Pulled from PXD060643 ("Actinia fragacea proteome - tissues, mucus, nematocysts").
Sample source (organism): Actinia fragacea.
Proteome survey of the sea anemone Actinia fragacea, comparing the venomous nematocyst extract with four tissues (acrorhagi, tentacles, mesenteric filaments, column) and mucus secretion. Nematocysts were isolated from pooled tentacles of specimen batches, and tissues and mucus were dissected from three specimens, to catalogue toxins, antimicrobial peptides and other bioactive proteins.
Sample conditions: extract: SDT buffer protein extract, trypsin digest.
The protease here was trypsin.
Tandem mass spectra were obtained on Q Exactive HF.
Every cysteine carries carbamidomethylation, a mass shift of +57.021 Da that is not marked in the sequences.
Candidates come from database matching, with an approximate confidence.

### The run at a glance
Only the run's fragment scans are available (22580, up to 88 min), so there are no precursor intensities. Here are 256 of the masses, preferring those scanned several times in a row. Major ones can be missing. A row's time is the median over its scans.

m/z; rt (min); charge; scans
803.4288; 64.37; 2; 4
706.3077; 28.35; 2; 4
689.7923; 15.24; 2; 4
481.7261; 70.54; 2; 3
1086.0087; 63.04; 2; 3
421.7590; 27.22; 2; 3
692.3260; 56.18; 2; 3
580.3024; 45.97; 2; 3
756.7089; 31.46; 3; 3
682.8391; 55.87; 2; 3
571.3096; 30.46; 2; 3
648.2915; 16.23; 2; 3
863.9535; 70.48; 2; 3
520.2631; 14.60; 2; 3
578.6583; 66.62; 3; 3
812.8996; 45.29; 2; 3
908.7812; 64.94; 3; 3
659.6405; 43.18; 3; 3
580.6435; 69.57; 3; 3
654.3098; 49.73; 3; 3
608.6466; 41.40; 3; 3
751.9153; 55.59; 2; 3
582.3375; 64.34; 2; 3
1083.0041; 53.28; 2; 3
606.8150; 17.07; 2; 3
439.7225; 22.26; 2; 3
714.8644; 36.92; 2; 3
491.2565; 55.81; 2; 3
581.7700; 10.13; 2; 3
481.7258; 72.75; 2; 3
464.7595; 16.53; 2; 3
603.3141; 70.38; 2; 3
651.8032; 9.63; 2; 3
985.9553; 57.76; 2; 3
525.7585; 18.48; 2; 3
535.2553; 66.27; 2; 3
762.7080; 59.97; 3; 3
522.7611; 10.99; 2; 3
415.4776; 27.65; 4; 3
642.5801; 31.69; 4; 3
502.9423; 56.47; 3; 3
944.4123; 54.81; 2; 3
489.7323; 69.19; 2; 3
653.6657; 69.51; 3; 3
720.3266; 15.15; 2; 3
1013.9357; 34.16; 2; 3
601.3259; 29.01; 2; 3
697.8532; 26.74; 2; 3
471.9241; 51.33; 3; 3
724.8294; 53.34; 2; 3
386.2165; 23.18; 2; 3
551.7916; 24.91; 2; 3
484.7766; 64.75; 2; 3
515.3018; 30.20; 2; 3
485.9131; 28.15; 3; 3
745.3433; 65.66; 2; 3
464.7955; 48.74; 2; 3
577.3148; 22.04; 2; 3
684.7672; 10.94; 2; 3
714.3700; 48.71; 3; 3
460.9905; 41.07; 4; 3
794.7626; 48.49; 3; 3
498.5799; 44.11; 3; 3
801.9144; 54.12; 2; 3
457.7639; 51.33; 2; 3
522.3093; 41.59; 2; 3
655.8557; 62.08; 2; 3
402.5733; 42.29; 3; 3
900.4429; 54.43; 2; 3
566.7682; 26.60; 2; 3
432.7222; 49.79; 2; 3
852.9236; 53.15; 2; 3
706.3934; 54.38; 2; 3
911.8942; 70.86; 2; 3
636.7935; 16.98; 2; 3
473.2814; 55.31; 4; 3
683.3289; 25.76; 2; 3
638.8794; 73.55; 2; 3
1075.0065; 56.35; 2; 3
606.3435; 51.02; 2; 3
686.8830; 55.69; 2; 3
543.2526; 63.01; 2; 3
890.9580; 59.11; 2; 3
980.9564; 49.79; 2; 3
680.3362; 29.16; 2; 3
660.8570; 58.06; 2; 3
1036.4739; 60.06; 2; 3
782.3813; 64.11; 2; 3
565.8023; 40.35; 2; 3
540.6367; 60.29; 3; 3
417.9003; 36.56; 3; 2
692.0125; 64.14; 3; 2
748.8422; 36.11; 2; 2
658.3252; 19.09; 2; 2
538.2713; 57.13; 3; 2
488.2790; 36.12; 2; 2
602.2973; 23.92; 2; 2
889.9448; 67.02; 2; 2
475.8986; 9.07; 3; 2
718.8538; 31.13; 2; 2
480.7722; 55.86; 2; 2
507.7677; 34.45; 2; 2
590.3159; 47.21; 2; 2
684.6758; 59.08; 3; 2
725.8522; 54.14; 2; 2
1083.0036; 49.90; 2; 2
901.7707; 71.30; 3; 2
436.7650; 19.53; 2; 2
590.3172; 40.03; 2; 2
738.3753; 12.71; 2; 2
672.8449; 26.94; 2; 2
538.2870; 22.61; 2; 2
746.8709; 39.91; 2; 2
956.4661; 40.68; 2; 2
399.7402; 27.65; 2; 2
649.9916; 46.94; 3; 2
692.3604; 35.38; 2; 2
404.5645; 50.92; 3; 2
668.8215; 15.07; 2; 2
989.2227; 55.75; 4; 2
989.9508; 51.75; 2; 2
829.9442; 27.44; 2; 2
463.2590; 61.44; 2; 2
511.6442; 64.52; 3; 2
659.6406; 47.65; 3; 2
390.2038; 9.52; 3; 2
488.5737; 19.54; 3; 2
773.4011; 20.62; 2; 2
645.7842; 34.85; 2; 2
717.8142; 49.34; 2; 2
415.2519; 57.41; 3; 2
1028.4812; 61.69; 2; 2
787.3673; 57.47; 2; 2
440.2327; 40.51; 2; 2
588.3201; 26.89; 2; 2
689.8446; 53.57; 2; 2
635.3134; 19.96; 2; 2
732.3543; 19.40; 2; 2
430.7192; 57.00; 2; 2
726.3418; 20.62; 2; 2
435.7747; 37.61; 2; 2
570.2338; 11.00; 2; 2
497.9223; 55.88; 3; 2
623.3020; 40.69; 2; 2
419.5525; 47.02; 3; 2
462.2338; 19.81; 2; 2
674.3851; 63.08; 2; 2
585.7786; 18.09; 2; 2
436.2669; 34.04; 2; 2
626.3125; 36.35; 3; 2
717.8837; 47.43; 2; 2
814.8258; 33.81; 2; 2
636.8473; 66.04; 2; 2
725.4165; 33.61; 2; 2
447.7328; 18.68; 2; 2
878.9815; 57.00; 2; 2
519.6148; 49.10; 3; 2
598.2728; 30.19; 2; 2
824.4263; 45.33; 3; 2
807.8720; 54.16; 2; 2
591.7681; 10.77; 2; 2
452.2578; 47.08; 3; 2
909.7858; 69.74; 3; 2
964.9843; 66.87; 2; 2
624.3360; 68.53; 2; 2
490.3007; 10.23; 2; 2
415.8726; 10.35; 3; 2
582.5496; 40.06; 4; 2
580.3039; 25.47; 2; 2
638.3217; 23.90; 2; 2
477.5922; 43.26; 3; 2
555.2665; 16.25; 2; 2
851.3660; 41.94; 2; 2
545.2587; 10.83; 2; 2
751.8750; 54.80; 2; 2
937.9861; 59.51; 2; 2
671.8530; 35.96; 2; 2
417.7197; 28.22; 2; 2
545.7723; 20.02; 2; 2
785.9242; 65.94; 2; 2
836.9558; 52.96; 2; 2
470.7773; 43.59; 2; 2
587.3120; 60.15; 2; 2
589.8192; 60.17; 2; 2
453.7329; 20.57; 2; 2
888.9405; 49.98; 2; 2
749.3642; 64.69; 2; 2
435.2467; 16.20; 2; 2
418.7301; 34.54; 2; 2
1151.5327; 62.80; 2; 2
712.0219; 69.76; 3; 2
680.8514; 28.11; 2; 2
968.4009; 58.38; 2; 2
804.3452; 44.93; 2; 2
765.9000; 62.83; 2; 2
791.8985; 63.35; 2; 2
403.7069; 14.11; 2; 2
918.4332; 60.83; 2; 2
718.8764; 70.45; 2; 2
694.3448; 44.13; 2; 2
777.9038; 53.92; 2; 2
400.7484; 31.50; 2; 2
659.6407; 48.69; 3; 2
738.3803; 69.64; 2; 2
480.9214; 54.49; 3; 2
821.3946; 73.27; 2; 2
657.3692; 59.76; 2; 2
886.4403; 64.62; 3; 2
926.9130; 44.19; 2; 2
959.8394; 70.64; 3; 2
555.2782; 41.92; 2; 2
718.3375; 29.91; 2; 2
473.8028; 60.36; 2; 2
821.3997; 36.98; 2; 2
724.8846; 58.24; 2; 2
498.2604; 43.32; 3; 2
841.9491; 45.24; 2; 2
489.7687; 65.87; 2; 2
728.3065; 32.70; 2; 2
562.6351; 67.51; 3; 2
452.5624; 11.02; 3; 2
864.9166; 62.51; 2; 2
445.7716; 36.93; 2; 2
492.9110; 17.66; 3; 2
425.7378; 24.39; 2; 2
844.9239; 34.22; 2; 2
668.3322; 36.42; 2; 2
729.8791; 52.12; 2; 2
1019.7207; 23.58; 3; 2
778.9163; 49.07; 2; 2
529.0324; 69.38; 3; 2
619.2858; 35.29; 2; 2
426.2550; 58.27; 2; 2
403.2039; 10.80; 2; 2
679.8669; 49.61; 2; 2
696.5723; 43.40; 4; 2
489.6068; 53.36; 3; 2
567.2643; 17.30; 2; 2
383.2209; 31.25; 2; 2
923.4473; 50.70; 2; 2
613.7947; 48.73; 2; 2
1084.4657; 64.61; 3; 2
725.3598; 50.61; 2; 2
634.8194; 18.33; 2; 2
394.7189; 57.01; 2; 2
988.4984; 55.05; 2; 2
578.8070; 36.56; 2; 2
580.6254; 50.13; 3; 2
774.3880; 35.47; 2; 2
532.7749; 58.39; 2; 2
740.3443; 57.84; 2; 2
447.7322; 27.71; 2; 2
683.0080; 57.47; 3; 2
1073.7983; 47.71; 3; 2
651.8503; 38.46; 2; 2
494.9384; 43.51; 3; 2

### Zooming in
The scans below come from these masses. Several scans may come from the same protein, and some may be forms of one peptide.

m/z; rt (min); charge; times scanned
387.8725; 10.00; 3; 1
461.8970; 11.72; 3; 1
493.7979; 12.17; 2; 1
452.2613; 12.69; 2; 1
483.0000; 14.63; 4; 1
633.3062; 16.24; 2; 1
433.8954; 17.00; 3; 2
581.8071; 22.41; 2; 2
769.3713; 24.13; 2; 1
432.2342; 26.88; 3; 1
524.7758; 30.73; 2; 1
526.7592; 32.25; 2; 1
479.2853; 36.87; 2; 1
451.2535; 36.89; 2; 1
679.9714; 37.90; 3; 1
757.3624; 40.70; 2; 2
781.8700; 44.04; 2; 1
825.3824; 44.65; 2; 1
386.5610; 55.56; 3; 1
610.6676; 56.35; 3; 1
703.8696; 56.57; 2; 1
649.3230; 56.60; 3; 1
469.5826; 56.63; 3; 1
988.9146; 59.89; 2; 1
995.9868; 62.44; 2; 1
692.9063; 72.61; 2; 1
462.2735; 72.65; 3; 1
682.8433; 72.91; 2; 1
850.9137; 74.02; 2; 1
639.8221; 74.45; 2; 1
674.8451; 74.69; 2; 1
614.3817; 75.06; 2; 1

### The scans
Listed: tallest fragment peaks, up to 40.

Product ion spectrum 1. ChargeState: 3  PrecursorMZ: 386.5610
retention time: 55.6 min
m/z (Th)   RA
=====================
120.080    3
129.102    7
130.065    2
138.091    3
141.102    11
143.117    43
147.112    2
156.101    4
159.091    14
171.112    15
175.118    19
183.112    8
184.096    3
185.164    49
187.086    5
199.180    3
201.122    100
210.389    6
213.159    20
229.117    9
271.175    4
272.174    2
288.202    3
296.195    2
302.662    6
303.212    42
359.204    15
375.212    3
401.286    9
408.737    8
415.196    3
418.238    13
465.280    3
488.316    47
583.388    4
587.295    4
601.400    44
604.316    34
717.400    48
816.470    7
Peak annotations: 175.118 y1 +R, 303.212 y2 +K, 418.238 y3 +D, 604.316 y4 +W, 302.662 y4(2+), 717.400 y5 +L, 359.204 y5(2+), 816.470 y6 +V, 408.737 y6(2+), 465.280 y7(2+) +L, 229.117 b2 +DL, 587.295 y4-17, 201.122 a2, 185.164 LV-28 internal, 213.159 LV internal, 415.196 LWD internal, 159.091 immonium W
Call: DLLVLWDKR (prob. 99%)

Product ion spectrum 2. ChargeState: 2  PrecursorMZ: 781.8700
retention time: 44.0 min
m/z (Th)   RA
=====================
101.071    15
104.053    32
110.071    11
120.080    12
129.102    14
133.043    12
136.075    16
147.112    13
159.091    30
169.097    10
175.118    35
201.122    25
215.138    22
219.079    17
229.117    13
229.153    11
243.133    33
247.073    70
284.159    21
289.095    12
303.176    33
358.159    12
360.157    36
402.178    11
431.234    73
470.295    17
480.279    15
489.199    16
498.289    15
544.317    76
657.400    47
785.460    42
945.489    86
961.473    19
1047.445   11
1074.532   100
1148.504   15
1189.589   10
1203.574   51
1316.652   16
Peak annotations: 175.118 y1 +R, 303.176 y2 +Q, 431.234 y3 +Q, 544.317 y4 +I, 657.400 y5 +I, 785.460 y6 +Q, 945.489 y7 +C, 1074.532 y8 +E, 1203.574 y9 +E, 1316.652 y10 +L, 247.073 b2 +MD, 360.157 b3 +L, 489.199 b4 +E, 219.079 a2, 201.122 DL-28 internal, 215.138 LE-28 internal, 229.117 DL internal, 243.133 LE internal, 289.095 CQ internal, 358.159 DLE internal, 402.178 CQI internal, 101.071 immonium Q, 104.053 immonium M, 133.043 immonium C(cam)
Call: MDLEECQIIQQR (prob. 99%)

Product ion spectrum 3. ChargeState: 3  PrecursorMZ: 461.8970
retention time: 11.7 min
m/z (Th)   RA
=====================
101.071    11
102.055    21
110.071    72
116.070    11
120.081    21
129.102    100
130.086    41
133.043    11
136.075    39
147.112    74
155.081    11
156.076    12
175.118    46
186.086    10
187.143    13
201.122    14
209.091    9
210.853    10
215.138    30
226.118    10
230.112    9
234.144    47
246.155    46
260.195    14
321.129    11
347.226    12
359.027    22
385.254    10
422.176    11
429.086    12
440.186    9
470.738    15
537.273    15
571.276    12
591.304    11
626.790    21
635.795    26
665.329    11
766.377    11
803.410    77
Peak annotations: 147.112 y1 +K, 260.195 y2 +I, 803.410 y7, 470.738 y8(2+) +H, 571.276 y10(2+) +SN, 635.795 y11(2+) +E, 129.102 y1-18, 130.086 y1-17, 626.790 y11-18(2+), 215.138 a2, 102.055 immonium E, 110.071 immonium H
Call: IESNHPESETIK (prob. 99%)

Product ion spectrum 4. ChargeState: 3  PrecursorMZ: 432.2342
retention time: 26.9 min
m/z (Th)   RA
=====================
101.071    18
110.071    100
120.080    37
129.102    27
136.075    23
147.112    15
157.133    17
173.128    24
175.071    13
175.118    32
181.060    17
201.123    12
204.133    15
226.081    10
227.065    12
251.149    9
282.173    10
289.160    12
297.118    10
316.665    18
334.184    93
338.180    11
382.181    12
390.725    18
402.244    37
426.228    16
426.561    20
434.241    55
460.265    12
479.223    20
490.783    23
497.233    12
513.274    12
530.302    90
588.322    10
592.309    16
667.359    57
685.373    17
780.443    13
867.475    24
Peak annotations: 175.118 y1 +R, 289.160 y2 +N, 402.244 y3 +L, 530.302 y4 +Q, 667.359 y5 +H, 334.184 y5(2+), 780.443 y6 +L, 390.725 y6(2+), 867.475 y7 +S, 434.241 y7(2+), 490.783 y8(2+) +L, 513.274 y4-17, 226.081 b2-18, 227.065 b2-17, 297.118 b3-18, 497.233 b5-18, 101.071 a1, 426.228 precursor-18(3+), 173.128 LS-28 internal, 201.123 LS internal, 251.149 LH internal, 338.180 SLH internal, 110.071 immonium H, 426.561 precursor-18(3+)+i
Call: QDALSLHQLNR (prob. 99%)

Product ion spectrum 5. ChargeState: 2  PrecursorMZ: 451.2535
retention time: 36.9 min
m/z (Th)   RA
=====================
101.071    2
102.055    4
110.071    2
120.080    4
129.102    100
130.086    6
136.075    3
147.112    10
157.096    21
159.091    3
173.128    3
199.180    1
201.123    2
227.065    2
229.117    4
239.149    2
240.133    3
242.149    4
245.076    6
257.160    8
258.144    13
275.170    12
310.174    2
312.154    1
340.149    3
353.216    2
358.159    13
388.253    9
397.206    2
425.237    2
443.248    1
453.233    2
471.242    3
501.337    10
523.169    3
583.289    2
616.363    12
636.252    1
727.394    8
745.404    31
Peak annotations: 147.112 y1 +K, 275.170 y2 +Q, 388.253 y3 +L, 501.337 y4 +L, 616.363 y5 +D, 745.404 y6 +E, 157.096 b2 +GV, 130.086 y1-17, 257.160 y2-18, 727.394 y6-18, 129.102 a2, 258.144 a3, 201.123 VE-28 internal, 227.065 ED-18 internal, 229.117 VE internal, 242.149 LQ internal, 245.076 ED internal, 340.149 EDL-18 internal, 358.159 EDL internal, 471.242 EDLL internal, 101.071 immonium Q, 102.055 immonium E
Call: GVEDLLQK (prob. 99%)

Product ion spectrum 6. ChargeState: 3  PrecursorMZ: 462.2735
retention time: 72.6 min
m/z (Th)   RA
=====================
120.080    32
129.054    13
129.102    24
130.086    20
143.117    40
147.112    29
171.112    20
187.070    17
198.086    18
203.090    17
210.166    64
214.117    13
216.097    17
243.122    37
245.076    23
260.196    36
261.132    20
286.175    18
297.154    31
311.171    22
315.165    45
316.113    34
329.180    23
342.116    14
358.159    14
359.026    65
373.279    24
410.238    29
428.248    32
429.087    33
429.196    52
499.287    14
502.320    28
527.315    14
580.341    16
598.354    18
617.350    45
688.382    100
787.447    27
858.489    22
Peak annotations: 147.112 y1 +K, 260.196 y2 +I, 373.279 y3 +L, 502.320 y4 +E, 617.350 y5 +D, 688.382 y6 +A, 787.447 y7 +V, 858.489 y8 +A, 214.117 b2 +VN, 315.165 b3 +T, 428.248 b4 +L, 527.315 b5 +V, 598.354 b6 +A, 129.102 y1-18, 130.086 y1-17, 297.154 b3-18, 410.238 b4-18, 580.341 b6-18, 143.117 VA-28 internal, 171.112 VA internal, 187.070 AD internal, 198.086 NT-18 internal, 216.097 NT internal, 245.076 DE internal, 311.171 NTL-18 internal, 316.113 ADE internal, 329.180 NTL internal, 358.159 DEL internal, 429.196 ADEL internal
Call: VNTLVAVADELIK (prob. 99%)

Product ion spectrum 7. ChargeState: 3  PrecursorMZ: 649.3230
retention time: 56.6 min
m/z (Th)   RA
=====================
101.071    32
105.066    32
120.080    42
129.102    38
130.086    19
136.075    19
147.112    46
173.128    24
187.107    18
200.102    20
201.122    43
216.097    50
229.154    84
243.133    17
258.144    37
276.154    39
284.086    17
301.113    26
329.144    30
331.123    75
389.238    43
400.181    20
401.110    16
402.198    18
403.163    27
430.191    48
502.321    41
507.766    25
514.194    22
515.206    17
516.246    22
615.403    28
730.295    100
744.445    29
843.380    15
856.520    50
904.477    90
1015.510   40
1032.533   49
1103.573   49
Peak annotations: 147.112 y1 +K, 276.154 y2 +E, 389.238 y3 +I, 502.321 y4 +L, 615.403 y5 +L, 744.445 y6 +E, 904.477 y7 +C, 1032.533 y8 +Q, 1103.573 y9 +A, 216.097 b2 +SQ, 331.123 b3 +D, 430.191 b4 +V, 730.295 b7 +GQD, 843.380 b8 +L, 129.102 y1-18, 130.086 y1-17, 258.144 y2-18, 1015.510 y8-17, 507.766 y8-18(2+), 402.198 a4, 200.102 AQ internal, 243.133 EL internal, 301.113 GQD internal, 400.181 QDVG internal, 403.163 CEL internal, 516.246 CELL internal, 101.071 immonium Q
Call: SQDVGQDLAQCELLIEK (prob. 99%)

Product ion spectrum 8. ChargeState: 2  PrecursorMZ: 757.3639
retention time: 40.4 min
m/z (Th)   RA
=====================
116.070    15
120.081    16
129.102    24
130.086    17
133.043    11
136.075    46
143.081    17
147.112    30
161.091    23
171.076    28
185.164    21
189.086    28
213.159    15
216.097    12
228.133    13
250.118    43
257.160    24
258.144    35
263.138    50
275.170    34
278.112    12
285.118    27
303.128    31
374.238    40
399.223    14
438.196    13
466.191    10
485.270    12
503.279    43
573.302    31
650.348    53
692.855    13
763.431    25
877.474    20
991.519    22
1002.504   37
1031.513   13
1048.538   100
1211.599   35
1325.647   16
Peak annotations: 147.112 y1 +K, 275.170 y2 +Q, 374.238 y3 +V, 503.279 y4 +E, 650.348 y5 +F, 763.431 y6 +L, 877.474 y7 +N, 991.519 y8 +N, 1048.538 y9 +G, 1211.599 y10 +Y, 1325.647 y11 +N, 189.086 b2 +ST, 303.128 b3 +N, 466.191 b4 +Y, 129.102 y1-18, 130.086 y1-17, 257.160 y2-18, 258.144 y2-17, 485.270 y4-18, 1031.513 y9-17, 171.076 b2-18, 285.118 b3-18, 161.091 a2, 438.196 a4, 216.097 TN internal, 228.133 NL internal, 250.118 NY-28 internal, 278.112 NY internal, 120.081 immonium F, 136.075 immonium Y
Call: STNYGNNLFEVQK (prob. 99%)

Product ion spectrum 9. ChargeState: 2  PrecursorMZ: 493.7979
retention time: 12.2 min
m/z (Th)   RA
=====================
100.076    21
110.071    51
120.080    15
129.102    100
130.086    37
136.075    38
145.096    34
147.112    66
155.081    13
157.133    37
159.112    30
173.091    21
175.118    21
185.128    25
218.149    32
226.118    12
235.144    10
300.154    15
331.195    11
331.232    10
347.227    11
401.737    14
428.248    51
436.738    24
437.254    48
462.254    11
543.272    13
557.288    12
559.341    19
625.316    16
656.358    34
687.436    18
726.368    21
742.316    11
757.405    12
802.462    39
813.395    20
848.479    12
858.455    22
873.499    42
Peak annotations: 147.112 y1 +K, 218.149 y2 +A, 331.232 y3 +I, 559.341 y5 +EV, 687.436 y6 +K, 802.462 y7 +D, 401.737 y7(2+), 873.499 y8 +A, 437.254 y8(2+), 185.128 b2 +IA, 300.154 b3 +D, 428.248 b4 +K, 557.288 b5 +E, 656.358 b6 +V, 129.102 y1-18, 130.086 y1-17, 157.133 a2
Call: IADKEVIAK (prob. 99%)

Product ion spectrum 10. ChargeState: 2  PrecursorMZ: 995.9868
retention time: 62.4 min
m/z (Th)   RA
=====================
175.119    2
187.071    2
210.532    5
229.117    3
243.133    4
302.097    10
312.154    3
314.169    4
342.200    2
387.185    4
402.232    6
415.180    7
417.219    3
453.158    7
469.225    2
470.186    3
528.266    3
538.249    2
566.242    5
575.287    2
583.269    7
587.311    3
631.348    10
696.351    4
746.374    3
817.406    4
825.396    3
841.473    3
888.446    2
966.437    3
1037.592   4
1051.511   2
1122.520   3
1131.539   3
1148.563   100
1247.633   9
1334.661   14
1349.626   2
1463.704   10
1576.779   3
Peak annotations: 175.119 y1 +R, 417.219 y3 +QN, 631.348 y5 +TI, 746.374 y6 +D, 817.406 y7 +A, 888.446 y8 +A, 1051.511 y9 +Y, 1148.563 y10 +P, 1247.633 y11 +V, 1334.661 y12 +S, 1463.704 y13 +E, 1576.779 y14 +L, 187.071 b2 +GE, 302.097 b3 +D, 415.180 b4 +L, 528.266 b5 +L, 1131.539 y10-17, 825.396 b8-18, 387.185 a4, 229.117 DL internal, 243.133 LE internal, 342.200 DLL internal
Call: GEDLLESVPYAADTIQNR (prob. 99%)

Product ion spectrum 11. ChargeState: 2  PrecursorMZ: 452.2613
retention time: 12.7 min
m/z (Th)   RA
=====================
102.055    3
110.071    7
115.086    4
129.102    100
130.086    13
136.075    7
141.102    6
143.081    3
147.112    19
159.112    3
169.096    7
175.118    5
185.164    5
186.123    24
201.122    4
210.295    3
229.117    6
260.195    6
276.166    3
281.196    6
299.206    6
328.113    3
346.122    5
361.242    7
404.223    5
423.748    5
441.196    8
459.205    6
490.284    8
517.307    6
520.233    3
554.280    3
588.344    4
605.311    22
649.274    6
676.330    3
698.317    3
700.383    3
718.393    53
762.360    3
Peak annotations: 147.112 y1 +K, 260.195 y2 +L, 361.242 y3 +T, 490.284 y4 +E, 605.311 y5 +D, 718.393 y6 +L, 423.748 y7(2+) +K, 186.123 b2 +GK, 299.206 b3 +L, 129.102 y1-18, 130.086 y1-17, 700.383 y6-18, 169.096 b2-17, 281.196 b3-18, 201.122 LD-28 internal, 229.117 LD internal, 328.113 DET-18 internal, 346.122 DET internal, 459.205 LDET internal, 102.055 immonium E
Call: GKLDETLK (prob. 99%)
Probable co-eluting peptide: NNRPSEAALQTR, charge 3, m/z 452.90; its peaks: 175.118 y1, 276.166 y2, 404.223 y3, 517.307 y4, 588.344 y5, 698.317 b6

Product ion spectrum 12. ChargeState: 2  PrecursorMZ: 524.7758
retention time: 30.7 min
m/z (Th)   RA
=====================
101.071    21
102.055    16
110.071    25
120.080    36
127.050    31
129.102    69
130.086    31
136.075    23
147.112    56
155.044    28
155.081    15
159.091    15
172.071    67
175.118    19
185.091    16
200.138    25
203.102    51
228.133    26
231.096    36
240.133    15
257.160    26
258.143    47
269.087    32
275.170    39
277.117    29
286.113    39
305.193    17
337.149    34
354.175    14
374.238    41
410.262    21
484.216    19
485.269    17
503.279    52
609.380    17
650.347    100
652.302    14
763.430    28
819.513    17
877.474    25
Compared with scan 8, the neutral mass is about 465.18 Da lighter. Recurring here: that scan's y1, y2, y3, y4, y5, y6 and y7.
Peak annotations: 147.112 y1 +K, 275.170 y2 +Q, 374.238 y3 +V, 503.279 y4 +E, 650.347 y5 +F, 763.430 y6 +L, 877.474 y7 +N, 172.071 b2 +GN, 286.113 b3 +N, 129.102 y1-18, 130.086 y1-17, 257.160 y2-18, 258.143 y2-17, 485.269 y4-18, 155.044 b2-17, 269.087 b3-17, 200.138 NL-28 internal, 228.133 NL internal, 277.117 FE internal, 101.071 immonium Q, 102.055 immonium E, 120.080 immonium F
Call: GNNLFEVQK (prob. 99%)

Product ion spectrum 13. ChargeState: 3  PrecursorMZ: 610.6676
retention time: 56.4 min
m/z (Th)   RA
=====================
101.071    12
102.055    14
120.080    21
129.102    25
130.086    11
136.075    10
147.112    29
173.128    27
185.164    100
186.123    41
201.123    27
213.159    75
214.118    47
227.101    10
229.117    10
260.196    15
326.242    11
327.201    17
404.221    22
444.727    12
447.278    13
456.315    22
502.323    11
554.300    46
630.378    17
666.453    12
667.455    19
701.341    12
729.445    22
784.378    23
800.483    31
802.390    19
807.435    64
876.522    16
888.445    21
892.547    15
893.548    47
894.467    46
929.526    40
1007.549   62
Peak annotations: 147.112 y1 +K, 260.196 y2 +I, 502.323 y4 +EL, 630.378 y5 +Q, 729.445 y6 +V, 800.483 y7 +A, 929.526 y8 +E, 701.341 b7, 802.390 b8 +T, 129.102 y1-18, 130.086 y1-17, 784.378 b8-18, 101.071 immonium Q, 102.055 immonium E
Call: SKEEVGATVEAVQELIK (prob. 99%)

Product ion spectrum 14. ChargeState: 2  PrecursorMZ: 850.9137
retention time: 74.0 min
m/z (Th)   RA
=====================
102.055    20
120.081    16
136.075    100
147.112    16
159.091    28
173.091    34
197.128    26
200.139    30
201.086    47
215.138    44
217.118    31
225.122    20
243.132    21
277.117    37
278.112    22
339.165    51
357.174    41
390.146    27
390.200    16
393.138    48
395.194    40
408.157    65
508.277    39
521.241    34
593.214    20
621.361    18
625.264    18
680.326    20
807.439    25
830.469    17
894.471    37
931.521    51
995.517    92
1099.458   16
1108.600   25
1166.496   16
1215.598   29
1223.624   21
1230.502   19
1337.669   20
Peak annotations: 147.112 y1 +K, 395.194 y3 +M(+15.99)T, 508.277 y4 +L, 621.361 y5 +L, 807.439 y6 +W, 894.471 y7 +S, 995.517 y8 +T, 1108.600 y9 +I, 1223.624 y10 +D, 1337.669 y11 +N, 201.086 b2 +AE, 593.214 b5 +YND, 830.469 y7-64, 931.521 y8-64, 173.091 a2, 197.128 IT-18 internal, 215.138 IT internal, 278.112 YN internal, 393.138 YND internal, 102.055 immonium E, 136.075 immonium Y, 159.091 immonium W
Call: AEYNDITSWLLM(+15.99)TK (prob. 99%)

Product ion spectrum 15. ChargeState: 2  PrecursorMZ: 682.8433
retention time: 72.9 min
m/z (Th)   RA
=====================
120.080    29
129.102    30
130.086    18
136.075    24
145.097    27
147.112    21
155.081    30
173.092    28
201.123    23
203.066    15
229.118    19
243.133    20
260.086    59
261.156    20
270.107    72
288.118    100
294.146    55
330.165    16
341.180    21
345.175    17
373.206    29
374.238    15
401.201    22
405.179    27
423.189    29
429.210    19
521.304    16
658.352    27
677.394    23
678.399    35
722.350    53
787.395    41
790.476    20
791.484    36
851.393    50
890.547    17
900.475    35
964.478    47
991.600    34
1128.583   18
Peak annotations: 147.112 y1 +K, 294.146 y2 +M(+15.99), 423.189 y3 +E, 722.350 y5 +WI, 851.393 y6 +E, 964.478 y7 +L, 173.092 b2 +AT, 288.118 b3 +D, 401.201 b4 +L, 129.102 y1-18, 130.086 y1-17, 405.179 y3-18, 658.352 y5-64, 787.395 y6-64, 900.475 y7-64, 1128.583 y9-64, 155.081 b2-18, 270.107 b3-18, 145.097 a2, 373.206 a4, 201.123 DL-28 internal, 229.118 DL internal, 243.133 LE internal, 330.165 TDL internal, 429.210 LEW internal
Call: ATDLLEWIEM(+15.99)K (prob. 99%)

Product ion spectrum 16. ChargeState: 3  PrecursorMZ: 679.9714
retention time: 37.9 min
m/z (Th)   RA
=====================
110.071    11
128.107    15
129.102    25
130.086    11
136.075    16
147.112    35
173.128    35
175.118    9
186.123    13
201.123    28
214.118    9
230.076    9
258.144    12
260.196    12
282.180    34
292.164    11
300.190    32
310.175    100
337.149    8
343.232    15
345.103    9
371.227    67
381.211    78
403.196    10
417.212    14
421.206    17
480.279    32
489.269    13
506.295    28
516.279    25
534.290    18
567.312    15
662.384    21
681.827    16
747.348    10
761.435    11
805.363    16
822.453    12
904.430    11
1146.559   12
Peak annotations: 147.112 y1 +K, 260.196 y2 +I, 761.435 y7, 681.827 y12(2+), 747.348 y13(2+) +M, 201.123 b2 +VT, 129.102 y1-18, 130.086 y1-17, 173.128 a2, 345.103 NDD internal, 110.071 immonium H, 136.075 immonium Y
Call: VTNDDMGYDEHSTEALIK (prob. 90%)

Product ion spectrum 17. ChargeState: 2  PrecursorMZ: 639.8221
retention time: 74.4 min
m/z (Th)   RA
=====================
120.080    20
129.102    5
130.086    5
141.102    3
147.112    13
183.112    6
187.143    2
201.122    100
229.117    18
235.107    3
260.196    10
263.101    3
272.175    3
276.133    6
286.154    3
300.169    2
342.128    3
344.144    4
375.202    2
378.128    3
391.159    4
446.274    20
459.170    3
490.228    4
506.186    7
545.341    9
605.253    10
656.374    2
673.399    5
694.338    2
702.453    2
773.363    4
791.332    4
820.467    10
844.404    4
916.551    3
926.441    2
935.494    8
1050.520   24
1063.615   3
Peak annotations: 147.112 y1 +K, 260.196 y2 +L, 446.274 y3 +W, 545.341 y4 +V, 673.399 y5 +Q, 820.467 y6 +F, 935.494 y7 +D, 1050.520 y8 +D, 229.117 b2 +DL, 344.144 b3 +D, 459.170 b4 +D, 129.102 y1-18, 130.086 y1-17, 656.374 y5-17, 201.122 a2, 235.107 DF-28 internal, 263.101 DF internal, 272.175 WL-28 internal, 276.133 FQ internal, 286.154 VW internal, 300.169 WL internal, 375.202 FQV internal, 378.128 DDF internal, 391.159 DFQ internal, 490.228 DFQV internal, 506.186 DDFQ internal, 120.080 immonium F
Call: DLDDFQVWLK (prob. 99%)

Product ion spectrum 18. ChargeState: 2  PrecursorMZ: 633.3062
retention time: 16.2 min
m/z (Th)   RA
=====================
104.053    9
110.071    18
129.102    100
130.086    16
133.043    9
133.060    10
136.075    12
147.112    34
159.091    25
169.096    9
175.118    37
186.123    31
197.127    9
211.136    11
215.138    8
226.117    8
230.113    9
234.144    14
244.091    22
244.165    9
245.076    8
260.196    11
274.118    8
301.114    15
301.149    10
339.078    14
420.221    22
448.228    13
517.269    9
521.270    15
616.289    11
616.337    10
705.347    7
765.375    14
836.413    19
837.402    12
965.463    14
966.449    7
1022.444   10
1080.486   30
Peak annotations: 147.112 y1 +K, 260.196 y2 +L, 765.375 y7, 836.413 y8 +A, 965.463 y9 +E, 1080.486 y10 +D, 186.123 b2 +GK, 301.149 b3 +D, 129.102 y1-18, 130.086 y1-17, 169.096 b2-17, 230.113 ASA internal, 104.053 immonium M
Call: GKDEASASEMLK (prob. 99%)

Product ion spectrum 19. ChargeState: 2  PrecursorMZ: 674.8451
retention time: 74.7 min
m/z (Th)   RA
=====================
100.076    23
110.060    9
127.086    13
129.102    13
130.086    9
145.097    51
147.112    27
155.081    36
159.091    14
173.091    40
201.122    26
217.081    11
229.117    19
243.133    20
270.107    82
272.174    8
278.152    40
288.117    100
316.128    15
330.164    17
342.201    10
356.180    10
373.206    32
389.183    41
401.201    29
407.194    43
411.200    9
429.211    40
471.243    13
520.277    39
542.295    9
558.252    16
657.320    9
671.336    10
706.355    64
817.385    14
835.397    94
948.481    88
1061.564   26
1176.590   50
Compared with scan 15, this peptide measures about 16.00 Da lighter. Shared peaks include scan 15's b2, b3, b4 and y1. Moved by the same mass: that scan's y2 to 278.152, y3 to 407.194, y5 to 706.355, y6 to 835.397, y7 to 948.481.
Peak annotations: 147.112 y1 +K, 278.152 y2 +M, 407.194 y3 +E, 520.277 y4 +I, 706.355 y5 +W, 835.397 y6 +E, 948.481 y7 +L, 1061.564 y8 +L, 1176.590 y9 +D, 173.091 b2 +AT, 288.117 b3 +D, 401.201 b4 +L, 129.102 y1-18, 130.086 y1-17, 389.183 y3-18, 817.385 y6-18, 155.081 b2-18, 270.107 b3-18, 145.097 a2, 373.206 a4, 201.122 DL-28 internal, 217.081 TD internal, 229.117 DL internal, 243.133 LE internal, 316.128 EW internal, 330.164 TDL internal, 342.201 DLL internal, 411.200 LEW-18 internal, 429.211 LEW internal, 471.243 DLLE internal, 542.295 LLEW internal, 558.252 EWIE internal, 159.091 immonium W
Call: ATDLLEWIEMK (prob. 99%)

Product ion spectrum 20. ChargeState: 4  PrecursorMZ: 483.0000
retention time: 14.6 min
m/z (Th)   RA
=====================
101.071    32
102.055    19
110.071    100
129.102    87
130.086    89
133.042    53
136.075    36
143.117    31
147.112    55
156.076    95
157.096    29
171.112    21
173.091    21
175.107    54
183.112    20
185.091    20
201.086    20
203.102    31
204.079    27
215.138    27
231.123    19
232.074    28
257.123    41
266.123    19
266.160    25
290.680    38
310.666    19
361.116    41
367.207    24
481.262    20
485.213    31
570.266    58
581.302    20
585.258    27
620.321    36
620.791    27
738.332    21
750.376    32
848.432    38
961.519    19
Peak annotations: 147.112 y1 +K, 620.321 y5, 310.666 y5(2+), 367.207 y6(2+) +I, 848.432 y7 +D, 961.519 y8 +I, 481.262 y8(2+), 581.302 y10(2+) +AE, 266.160 b2 +KH, 129.102 y1-18, 130.086 y1-17, 361.116 CAE internal, 101.071 immonium Q, 102.055 immonium E, 110.071 immonium H, 133.042 immonium C(cam)
Call: KHQTLCAEIDIHQAHK (prob. 90%)

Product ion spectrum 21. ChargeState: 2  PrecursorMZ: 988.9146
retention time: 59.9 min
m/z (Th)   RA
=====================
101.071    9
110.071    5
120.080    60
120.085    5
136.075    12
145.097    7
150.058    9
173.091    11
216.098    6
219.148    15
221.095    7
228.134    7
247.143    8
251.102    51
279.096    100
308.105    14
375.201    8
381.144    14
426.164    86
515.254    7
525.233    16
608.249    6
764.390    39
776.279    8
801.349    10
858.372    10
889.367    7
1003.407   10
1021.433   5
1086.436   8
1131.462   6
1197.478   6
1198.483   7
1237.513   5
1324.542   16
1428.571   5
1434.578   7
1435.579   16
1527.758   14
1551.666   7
Peak annotations: 150.058 y1 +M, 221.095 y2 +A, 801.349 y7, 858.372 y8 +G, 1021.433 y9 +Y, 1237.513 y11 +TD, 1324.542 y12 +S, 1551.666 y14 +VQ, 279.096 b2 +DY, 426.164 b3 +F, 525.233 b4 +V, 1428.571 b12, 1434.578 y13-18, 1435.579 y13-17, 251.102 a2, 145.097 TA-28 internal, 173.091 TA internal, 216.098 QS internal, 219.148 FV-28 internal, 228.134 VQ internal, 247.143 FV internal, 375.201 FVQ internal, 101.071 immonium Q, 110.071 immonium H, 120.080 immonium F, 136.075 immonium Y
Call: DYFVQSTDYGHDLNTAM (prob. 90%)

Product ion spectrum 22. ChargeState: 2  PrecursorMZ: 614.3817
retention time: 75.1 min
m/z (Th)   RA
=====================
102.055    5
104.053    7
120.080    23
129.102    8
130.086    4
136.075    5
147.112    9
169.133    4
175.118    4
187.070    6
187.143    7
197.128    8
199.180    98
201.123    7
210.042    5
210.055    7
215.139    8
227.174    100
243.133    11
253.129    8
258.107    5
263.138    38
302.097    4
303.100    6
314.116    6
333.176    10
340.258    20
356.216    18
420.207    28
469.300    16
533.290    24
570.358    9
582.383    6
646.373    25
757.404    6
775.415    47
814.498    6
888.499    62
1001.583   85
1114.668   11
Peak annotations: 147.112 y1 +K, 333.176 y3 +GE, 420.207 y4 +S, 533.290 y5 +L, 646.373 y6 +I, 775.415 y7 +E, 888.499 y8 +L, 1001.583 y9 +L, 1114.668 y10 +L, 227.174 b2 +IL, 340.258 b3 +L, 582.383 b5 +LE, 129.102 y1-18, 130.086 y1-17, 757.404 y7-18, 199.180 a2, 187.070 GE internal, 201.123 LS internal, 215.139 LE-28 internal, 243.133 LE internal, 356.216 LLE internal, 469.300 LLLE internal, 102.055 immonium E
Call: ILLLEILSGEK (prob. 99%)

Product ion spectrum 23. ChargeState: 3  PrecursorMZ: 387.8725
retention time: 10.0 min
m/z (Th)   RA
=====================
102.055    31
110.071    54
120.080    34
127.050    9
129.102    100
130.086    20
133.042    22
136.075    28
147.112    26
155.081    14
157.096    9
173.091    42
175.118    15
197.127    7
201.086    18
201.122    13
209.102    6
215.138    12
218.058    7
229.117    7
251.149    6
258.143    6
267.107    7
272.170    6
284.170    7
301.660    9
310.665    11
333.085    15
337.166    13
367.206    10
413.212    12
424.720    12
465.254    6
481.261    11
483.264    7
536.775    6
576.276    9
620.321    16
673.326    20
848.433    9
Against scan 20, the neutral mass is about 767.38 Da lighter. Recurring here: that scan's y1, y5, y5(2+), y6(2+), y7 and y8(2+).
Peak annotations: 147.112 y1 +K, 284.170 y2 +H, 483.264 y4 +QA, 620.321 y5 +H, 310.665 y5(2+), 367.206 y6(2+) +I, 848.433 y7 +D, 424.720 y7(2+), 481.261 y8(2+) +I, 201.086 b2 +AE, 129.102 y1-18, 130.086 y1-17, 465.254 y4-18, 536.775 y9-18(2+), 173.091 a2, 102.055 immonium E, 110.071 immonium H
Call: AEIDIHQAHK (prob. 99%)

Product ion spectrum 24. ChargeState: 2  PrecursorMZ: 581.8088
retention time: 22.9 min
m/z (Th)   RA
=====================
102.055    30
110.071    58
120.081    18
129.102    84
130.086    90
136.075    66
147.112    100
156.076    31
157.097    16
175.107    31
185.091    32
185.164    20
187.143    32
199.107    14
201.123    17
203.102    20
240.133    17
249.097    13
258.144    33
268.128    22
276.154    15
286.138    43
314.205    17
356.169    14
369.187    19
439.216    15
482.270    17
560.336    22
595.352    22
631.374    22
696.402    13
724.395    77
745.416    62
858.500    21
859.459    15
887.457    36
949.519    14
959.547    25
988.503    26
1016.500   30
Peak annotations: 147.112 y1 +K, 276.154 y2 +E, 439.216 y3 +Y, 369.187 b3 +RPD, 482.270 b4 +L, 595.352 b5 +I, 724.395 b6 +E, 887.457 b7 +Y, 1016.500 b8 +E, 129.102 y1-18, 130.086 y1-17, 258.144 y2-18, 696.402 a6, 859.459 a7, 988.503 a8, 102.055 immonium E, 136.075 immonium Y
Call: RPDLIEYEK (prob. 99%)

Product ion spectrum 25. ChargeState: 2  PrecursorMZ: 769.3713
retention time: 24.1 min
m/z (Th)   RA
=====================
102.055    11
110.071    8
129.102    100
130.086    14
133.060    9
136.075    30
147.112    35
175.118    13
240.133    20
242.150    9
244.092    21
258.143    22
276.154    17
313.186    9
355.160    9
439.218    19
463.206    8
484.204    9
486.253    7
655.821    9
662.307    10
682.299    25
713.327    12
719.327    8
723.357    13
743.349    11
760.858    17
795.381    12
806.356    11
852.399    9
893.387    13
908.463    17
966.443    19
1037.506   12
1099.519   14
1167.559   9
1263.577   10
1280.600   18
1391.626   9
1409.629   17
Peak annotations: 147.112 y1 +K, 276.154 y2 +E, 439.218 y3 +Y, 682.299 y5 +NE, 795.381 y6 +I, 908.463 y7 +L, 1037.506 y8 +E, 1280.600 y10 +NE, 1409.629 y11 +E, 258.143 b2 +KE, 743.349 b6, 1099.519 b9 +INE, 1391.626 b11 +YE, 129.102 y1-18, 130.086 y1-17, 1263.577 y10-17, 240.133 b2-18, 355.160 b3-17, 484.204 b4-17, 760.858 precursor-17(2+), 244.092 EN internal, 102.055 immonium E, 136.075 immonium Y
Call: KENEELINEYEK (prob. 99%)

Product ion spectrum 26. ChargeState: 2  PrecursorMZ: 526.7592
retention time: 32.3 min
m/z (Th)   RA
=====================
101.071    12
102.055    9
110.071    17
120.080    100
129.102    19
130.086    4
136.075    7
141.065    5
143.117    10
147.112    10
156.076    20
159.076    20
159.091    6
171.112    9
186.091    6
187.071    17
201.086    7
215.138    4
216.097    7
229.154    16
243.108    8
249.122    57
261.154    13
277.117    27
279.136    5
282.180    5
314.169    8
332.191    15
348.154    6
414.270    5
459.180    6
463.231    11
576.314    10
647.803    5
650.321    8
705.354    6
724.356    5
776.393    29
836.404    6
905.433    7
Peak annotations: 147.112 y1 +K, 261.154 y2 +N, 332.191 y3 +A, 463.231 y4 +M, 576.314 y5 +L, 705.354 y6 +E, 776.393 y7 +A, 905.433 y8 +E, 277.117 b2 +FE, 348.154 b3 +A, 129.102 y1-18, 130.086 y1-17, 459.180 b4-18, 249.122 a2, 201.086 EA internal, 314.169 AEL internal, 102.055 immonium E, 120.080 immonium F
Call: FEAELMANK (prob. 99%)

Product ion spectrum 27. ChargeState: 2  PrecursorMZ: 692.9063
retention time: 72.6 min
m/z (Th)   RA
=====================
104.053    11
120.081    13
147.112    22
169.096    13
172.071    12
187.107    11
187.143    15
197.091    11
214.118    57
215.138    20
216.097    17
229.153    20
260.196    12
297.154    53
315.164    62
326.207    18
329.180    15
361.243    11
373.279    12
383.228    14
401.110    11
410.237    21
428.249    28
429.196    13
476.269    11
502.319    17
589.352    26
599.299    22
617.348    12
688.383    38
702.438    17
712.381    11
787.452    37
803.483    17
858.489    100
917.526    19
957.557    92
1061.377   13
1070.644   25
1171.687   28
Same neutral mass as scan 6, at another charge and at about the same time. Shared peaks include scan 6's y1, y2, y3, y4, y5, y6, y7 and y8.
Peak annotations: 147.112 y1 +K, 260.196 y2 +I, 373.279 y3 +L, 502.319 y4 +E, 617.348 y5 +D, 688.383 y6 +A, 787.452 y7 +V, 858.489 y8 +A, 957.557 y9 +V, 1070.644 y10 +L, 1171.687 y11 +T, 214.118 b2 +VN, 315.164 b3 +T, 428.249 b4 +L, 197.091 b2-17, 297.154 b3-18, 410.237 b4-18, 187.143 TL-28 internal, 215.138 TL internal, 216.097 NT internal, 329.180 NTL internal, 429.196 ADEL internal
Call: VNTLVAVADELIK (prob. 99%)

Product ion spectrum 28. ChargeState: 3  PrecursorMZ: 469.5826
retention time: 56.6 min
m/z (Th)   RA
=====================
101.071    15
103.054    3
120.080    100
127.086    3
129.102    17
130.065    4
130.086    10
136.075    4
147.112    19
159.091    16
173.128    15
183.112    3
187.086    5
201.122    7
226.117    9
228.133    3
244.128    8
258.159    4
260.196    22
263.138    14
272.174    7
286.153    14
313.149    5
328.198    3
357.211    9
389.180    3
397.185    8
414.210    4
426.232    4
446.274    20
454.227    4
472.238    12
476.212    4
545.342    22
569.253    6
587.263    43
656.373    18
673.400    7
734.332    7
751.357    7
Compared with scan 17, the neutral mass is about 128.10 Da heavier. The peaks in common include that scan's y1, y2, y3, y4 and y5. Moved by the same mass: that scan's b2 to 357.211 (b3 here), b3 to 472.238 (b4 here), b4 to 587.263 (b5 here).
Peak annotations: 147.112 y1 +K, 260.196 y2 +L, 446.274 y3 +W, 545.342 y4 +V, 673.400 y5 +Q, 244.128 b2 +KD, 357.211 b3 +L, 472.238 b4 +D, 587.263 b5 +D, 734.332 b6 +F, 129.102 y1-18, 130.086 y1-17, 656.373 y5-17, 226.117 b2-18, 454.227 b4-18, 569.253 b5-18, 228.133 QV internal, 258.159 VW-28 internal, 286.153 VW internal, 414.210 QVW internal, 101.071 immonium Q, 120.080 immonium F, 159.091 immonium W
Call: KDLDDFQVWLK (prob. 99%)

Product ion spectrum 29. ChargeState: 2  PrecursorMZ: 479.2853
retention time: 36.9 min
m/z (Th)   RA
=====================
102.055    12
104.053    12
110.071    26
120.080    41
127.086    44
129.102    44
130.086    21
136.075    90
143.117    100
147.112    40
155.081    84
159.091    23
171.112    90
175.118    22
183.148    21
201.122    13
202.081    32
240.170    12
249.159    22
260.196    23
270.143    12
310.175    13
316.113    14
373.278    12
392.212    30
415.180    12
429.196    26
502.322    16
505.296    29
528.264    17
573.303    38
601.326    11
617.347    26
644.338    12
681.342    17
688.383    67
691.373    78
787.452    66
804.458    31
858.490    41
Compared with scan 27, this peptide measures about 427.24 Da lighter. Shared peaks include that scan's y1, y2, y3, y4, y5, y6, y7 and y8.
Peak annotations: 147.112 y1 +K, 260.196 y2 +I, 373.278 y3 +L, 502.322 y4 +E, 617.347 y5 +D, 688.383 y6 +A, 787.452 y7 +V, 858.490 y8 +A, 171.112 b2 +VA, 129.102 y1-18, 130.086 y1-17, 143.117 a2, 316.113 ADE internal, 415.180 VADE internal, 429.196 ADEL internal, 102.055 immonium E
Call: VAVADELIK (prob. 99%)

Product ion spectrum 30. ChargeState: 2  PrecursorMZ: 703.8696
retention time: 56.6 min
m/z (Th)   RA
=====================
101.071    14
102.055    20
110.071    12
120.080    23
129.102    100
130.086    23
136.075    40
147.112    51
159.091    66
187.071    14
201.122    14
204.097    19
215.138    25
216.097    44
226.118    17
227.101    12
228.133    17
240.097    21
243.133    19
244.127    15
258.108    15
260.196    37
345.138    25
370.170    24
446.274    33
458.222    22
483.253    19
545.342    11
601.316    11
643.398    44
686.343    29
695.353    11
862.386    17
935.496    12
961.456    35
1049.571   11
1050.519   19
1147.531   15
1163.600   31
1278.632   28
The same neutral mass as scan 28, in a different charge state and at about the same time. Recurring here: scan 28's b2, y1, y2, y3 and y4.
Peak annotations: 147.112 y1 +K, 260.196 y2 +L, 446.274 y3 +W, 545.342 y4 +V, 935.496 y7 +DFQ, 1050.519 y8 +D, 1163.600 y9 +L, 1278.632 y10 +D, 244.127 b2 +KD, 862.386 b7, 961.456 b8 +V, 1147.531 b9 +W, 129.102 y1-18, 130.086 y1-17, 226.118 b2-18, 227.101 b2-17, 695.353 precursor-17(2+), 228.133 QV internal, 101.071 immonium Q, 120.080 immonium F, 159.091 immonium W
Call: KDLDDFQVWLK (prob. 99%)

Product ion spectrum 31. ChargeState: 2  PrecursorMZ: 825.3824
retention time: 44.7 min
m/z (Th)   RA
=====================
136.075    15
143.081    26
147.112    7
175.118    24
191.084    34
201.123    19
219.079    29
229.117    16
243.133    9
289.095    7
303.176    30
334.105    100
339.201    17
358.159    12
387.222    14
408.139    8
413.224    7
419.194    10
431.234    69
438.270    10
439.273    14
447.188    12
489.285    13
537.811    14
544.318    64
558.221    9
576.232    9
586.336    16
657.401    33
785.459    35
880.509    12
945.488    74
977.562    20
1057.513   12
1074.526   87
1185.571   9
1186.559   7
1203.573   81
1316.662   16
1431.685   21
Relative to scan 2, the neutral mass is about 87.02 Da heavier. The peaks in common include scan 2's y3, y4, y5, y6, y7, y8, y9 and y10. Moved by the same mass: scan 2's b2 to 334.105 (b3 here), b3 to 447.188 (b4 here), b4 to 576.232 (b5 here).
Peak annotations: 175.118 y1 +R, 303.176 y2 +Q, 431.234 y3 +Q, 544.318 y4 +I, 657.401 y5 +I, 785.459 y6 +Q, 945.488 y7 +C, 1074.526 y8 +E, 1203.573 y9 +E, 1316.662 y10 +L, 1431.685 y11 +D, 219.079 b2 +SM, 334.105 b3 +D, 447.188 b4 +L, 576.232 b5 +E, 413.224 y3-18, 1057.513 y8-17, 1185.571 y9-18, 558.221 b5-18, 191.084 a2, 419.194 a4, 201.123 DL-28 internal, 229.117 DL internal, 243.133 LE internal, 289.095 CQ internal, 358.159 DLE internal
Call: SMDLEECQIIQQR (prob. 99%)

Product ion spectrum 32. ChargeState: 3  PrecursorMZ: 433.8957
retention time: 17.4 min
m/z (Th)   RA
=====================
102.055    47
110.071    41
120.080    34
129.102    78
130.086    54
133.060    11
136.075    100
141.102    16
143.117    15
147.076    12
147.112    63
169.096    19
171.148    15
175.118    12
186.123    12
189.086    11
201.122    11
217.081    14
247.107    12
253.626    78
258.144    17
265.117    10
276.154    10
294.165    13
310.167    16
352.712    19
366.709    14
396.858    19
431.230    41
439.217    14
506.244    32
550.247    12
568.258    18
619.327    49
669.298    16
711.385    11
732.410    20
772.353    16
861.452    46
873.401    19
Compared with scan 24, this peptide measures about 137.06 Da heavier. Shared peaks include scan 24's y1, y2 and y3. Moved by the same mass: scan 24's b3 to 506.244 (b4 here), b4 to 619.327 (b5 here), b5 to 732.410 (b6 here), b6 to 861.452 (b7 here).
Peak annotations: 147.112 y1 +K, 276.154 y2 +E, 439.217 y3 +Y, 568.258 y4 +E, 294.165 b2 +HR, 506.244 b4 +PD, 253.626 b4(2+), 619.327 b5 +L, 310.167 b5(2+), 732.410 b6 +I, 366.709 b6(2+), 861.452 b7 +E, 431.230 b7(2+), 129.102 y1-18, 130.086 y1-17, 258.144 y2-18, 550.247 y4-18, 102.055 immonium E, 110.071 immonium H, 136.075 immonium Y
Call: HRPDLIEYEK (prob. 99%)

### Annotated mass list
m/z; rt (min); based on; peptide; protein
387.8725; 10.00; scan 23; AEIDIHQAHK; Spectrin beta chain (A0A6P8HCV3)
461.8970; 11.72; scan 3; IESNHPESETIK; Spectrin beta chain (A0A6P8HCV3)
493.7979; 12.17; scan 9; IADKEVIAK; Spectrin beta chain (A0A6P8HCV3)
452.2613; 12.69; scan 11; GKLDETLK; Spectrin beta chain (A0A6P8HCV3)
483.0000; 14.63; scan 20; KHQTLCAEIDIHQAHK; Spectrin beta chain (A0A6P8HCV3)
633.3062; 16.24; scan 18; GKDEASASEMLK; Spectrin beta chain (A0A6P8HCV3)
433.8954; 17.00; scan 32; HRPDLIEYEK; Spectrin beta chain (A0A6P8HCV3)
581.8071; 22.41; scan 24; RPDLIEYEK; Spectrin beta chain (A0A6P8HCV3)
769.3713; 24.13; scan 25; KENEELINEYEK; Spectrin beta chain (A0A6P8HCV3)
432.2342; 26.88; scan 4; QDALSLHQLNR; Spectrin beta chain (A0A6P8HCV3)
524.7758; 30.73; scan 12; GNNLFEVQK; Spectrin beta chain (A0A6P8HCV3)
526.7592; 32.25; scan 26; FEAELMANK; Spectrin beta chain (A0A6P8HCV3)
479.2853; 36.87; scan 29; VAVADELIK; Spectrin beta chain (A0A6P8HCV3)
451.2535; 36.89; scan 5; GVEDLLQK; Spectrin beta chain (A0A6P8HCV3)
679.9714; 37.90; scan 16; VTNDDMGYDEHSTEALIK; Spectrin beta chain (A0A6P8HCV3)
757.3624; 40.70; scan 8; STNYGNNLFEVQK; Spectrin beta chain (A0A6P8HCV3)
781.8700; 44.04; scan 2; MDLEECQIIQQR; Spectrin beta chain (A0A6P8HCV3)
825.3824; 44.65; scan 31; SMDLEECQIIQQR; Spectrin beta chain (A0A6P8HCV3)
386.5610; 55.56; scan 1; DLLVLWDKR; Spectrin beta chain (A0A6P8HCV3)
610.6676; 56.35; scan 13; SKEEVGATVEAVQELIK; Spectrin beta chain (A0A6P8HCV3)
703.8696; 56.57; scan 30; KDLDDFQVWLK; Spectrin beta chain (A0A6P8HCV3)
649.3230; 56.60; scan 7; SQDVGQDLAQCELLIEK; Spectrin beta chain (A0A6P8HCV3)
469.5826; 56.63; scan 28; KDLDDFQVWLK; Spectrin beta chain (A0A6P8HCV3)
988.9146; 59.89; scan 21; DYFVQSTDYGHDLNTAM; Spectrin beta chain (A0A6P8HCV3)
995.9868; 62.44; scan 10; GEDLLESVPYAADTIQNR; Spectrin beta chain (A0A6P8HCV3)
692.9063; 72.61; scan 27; VNTLVAVADELIK; Spectrin beta chain (A0A6P8HCV3)
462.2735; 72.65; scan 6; VNTLVAVADELIK; Spectrin beta chain (A0A6P8HCV3)
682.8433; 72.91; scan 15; ATDLLEWIEM(+15.99)K; Spectrin beta chain (A0A6P8HCV3)
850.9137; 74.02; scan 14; AEYNDITSWLLM(+15.99)TK; Spectrin beta chain (A0A6P8HCV3)
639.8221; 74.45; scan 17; DLDDFQVWLK; Spectrin beta chain (A0A6P8HCV3)
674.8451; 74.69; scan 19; ATDLLEWIEMK; Spectrin beta chain (A0A6P8HCV3)
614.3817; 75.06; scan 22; ILLLEILSGEK; Spectrin beta chain (A0A6P8HCV3)

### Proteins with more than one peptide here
- Scans 1, 2, 3, 4, 5, 6, 7, 8, 9, 10, 11, 12, 13, 14, 15, 16, 17, 18, 19, 20, 21, 22, 23, 24, 25, 26, 27, 28, 29, 30, 31 and 32: 29 peptides of Spectrin beta chain (LOC116290061, A0A6P8HCV3, Actinia tenebrosa). These scans cover residues 127-137, 252-261, 335-346, 348-358, 515-527, 599-606, 696-712, 739-756, 789-802, 805-822, 884-894, 919-931, 1114-1124, 1198-1206, 1238-1254, 1364-1372, 1556-1568, 1572-1587, 1666-1677, 1704-1715, 1737-1744 and 1759-1784 of its 2363 residues.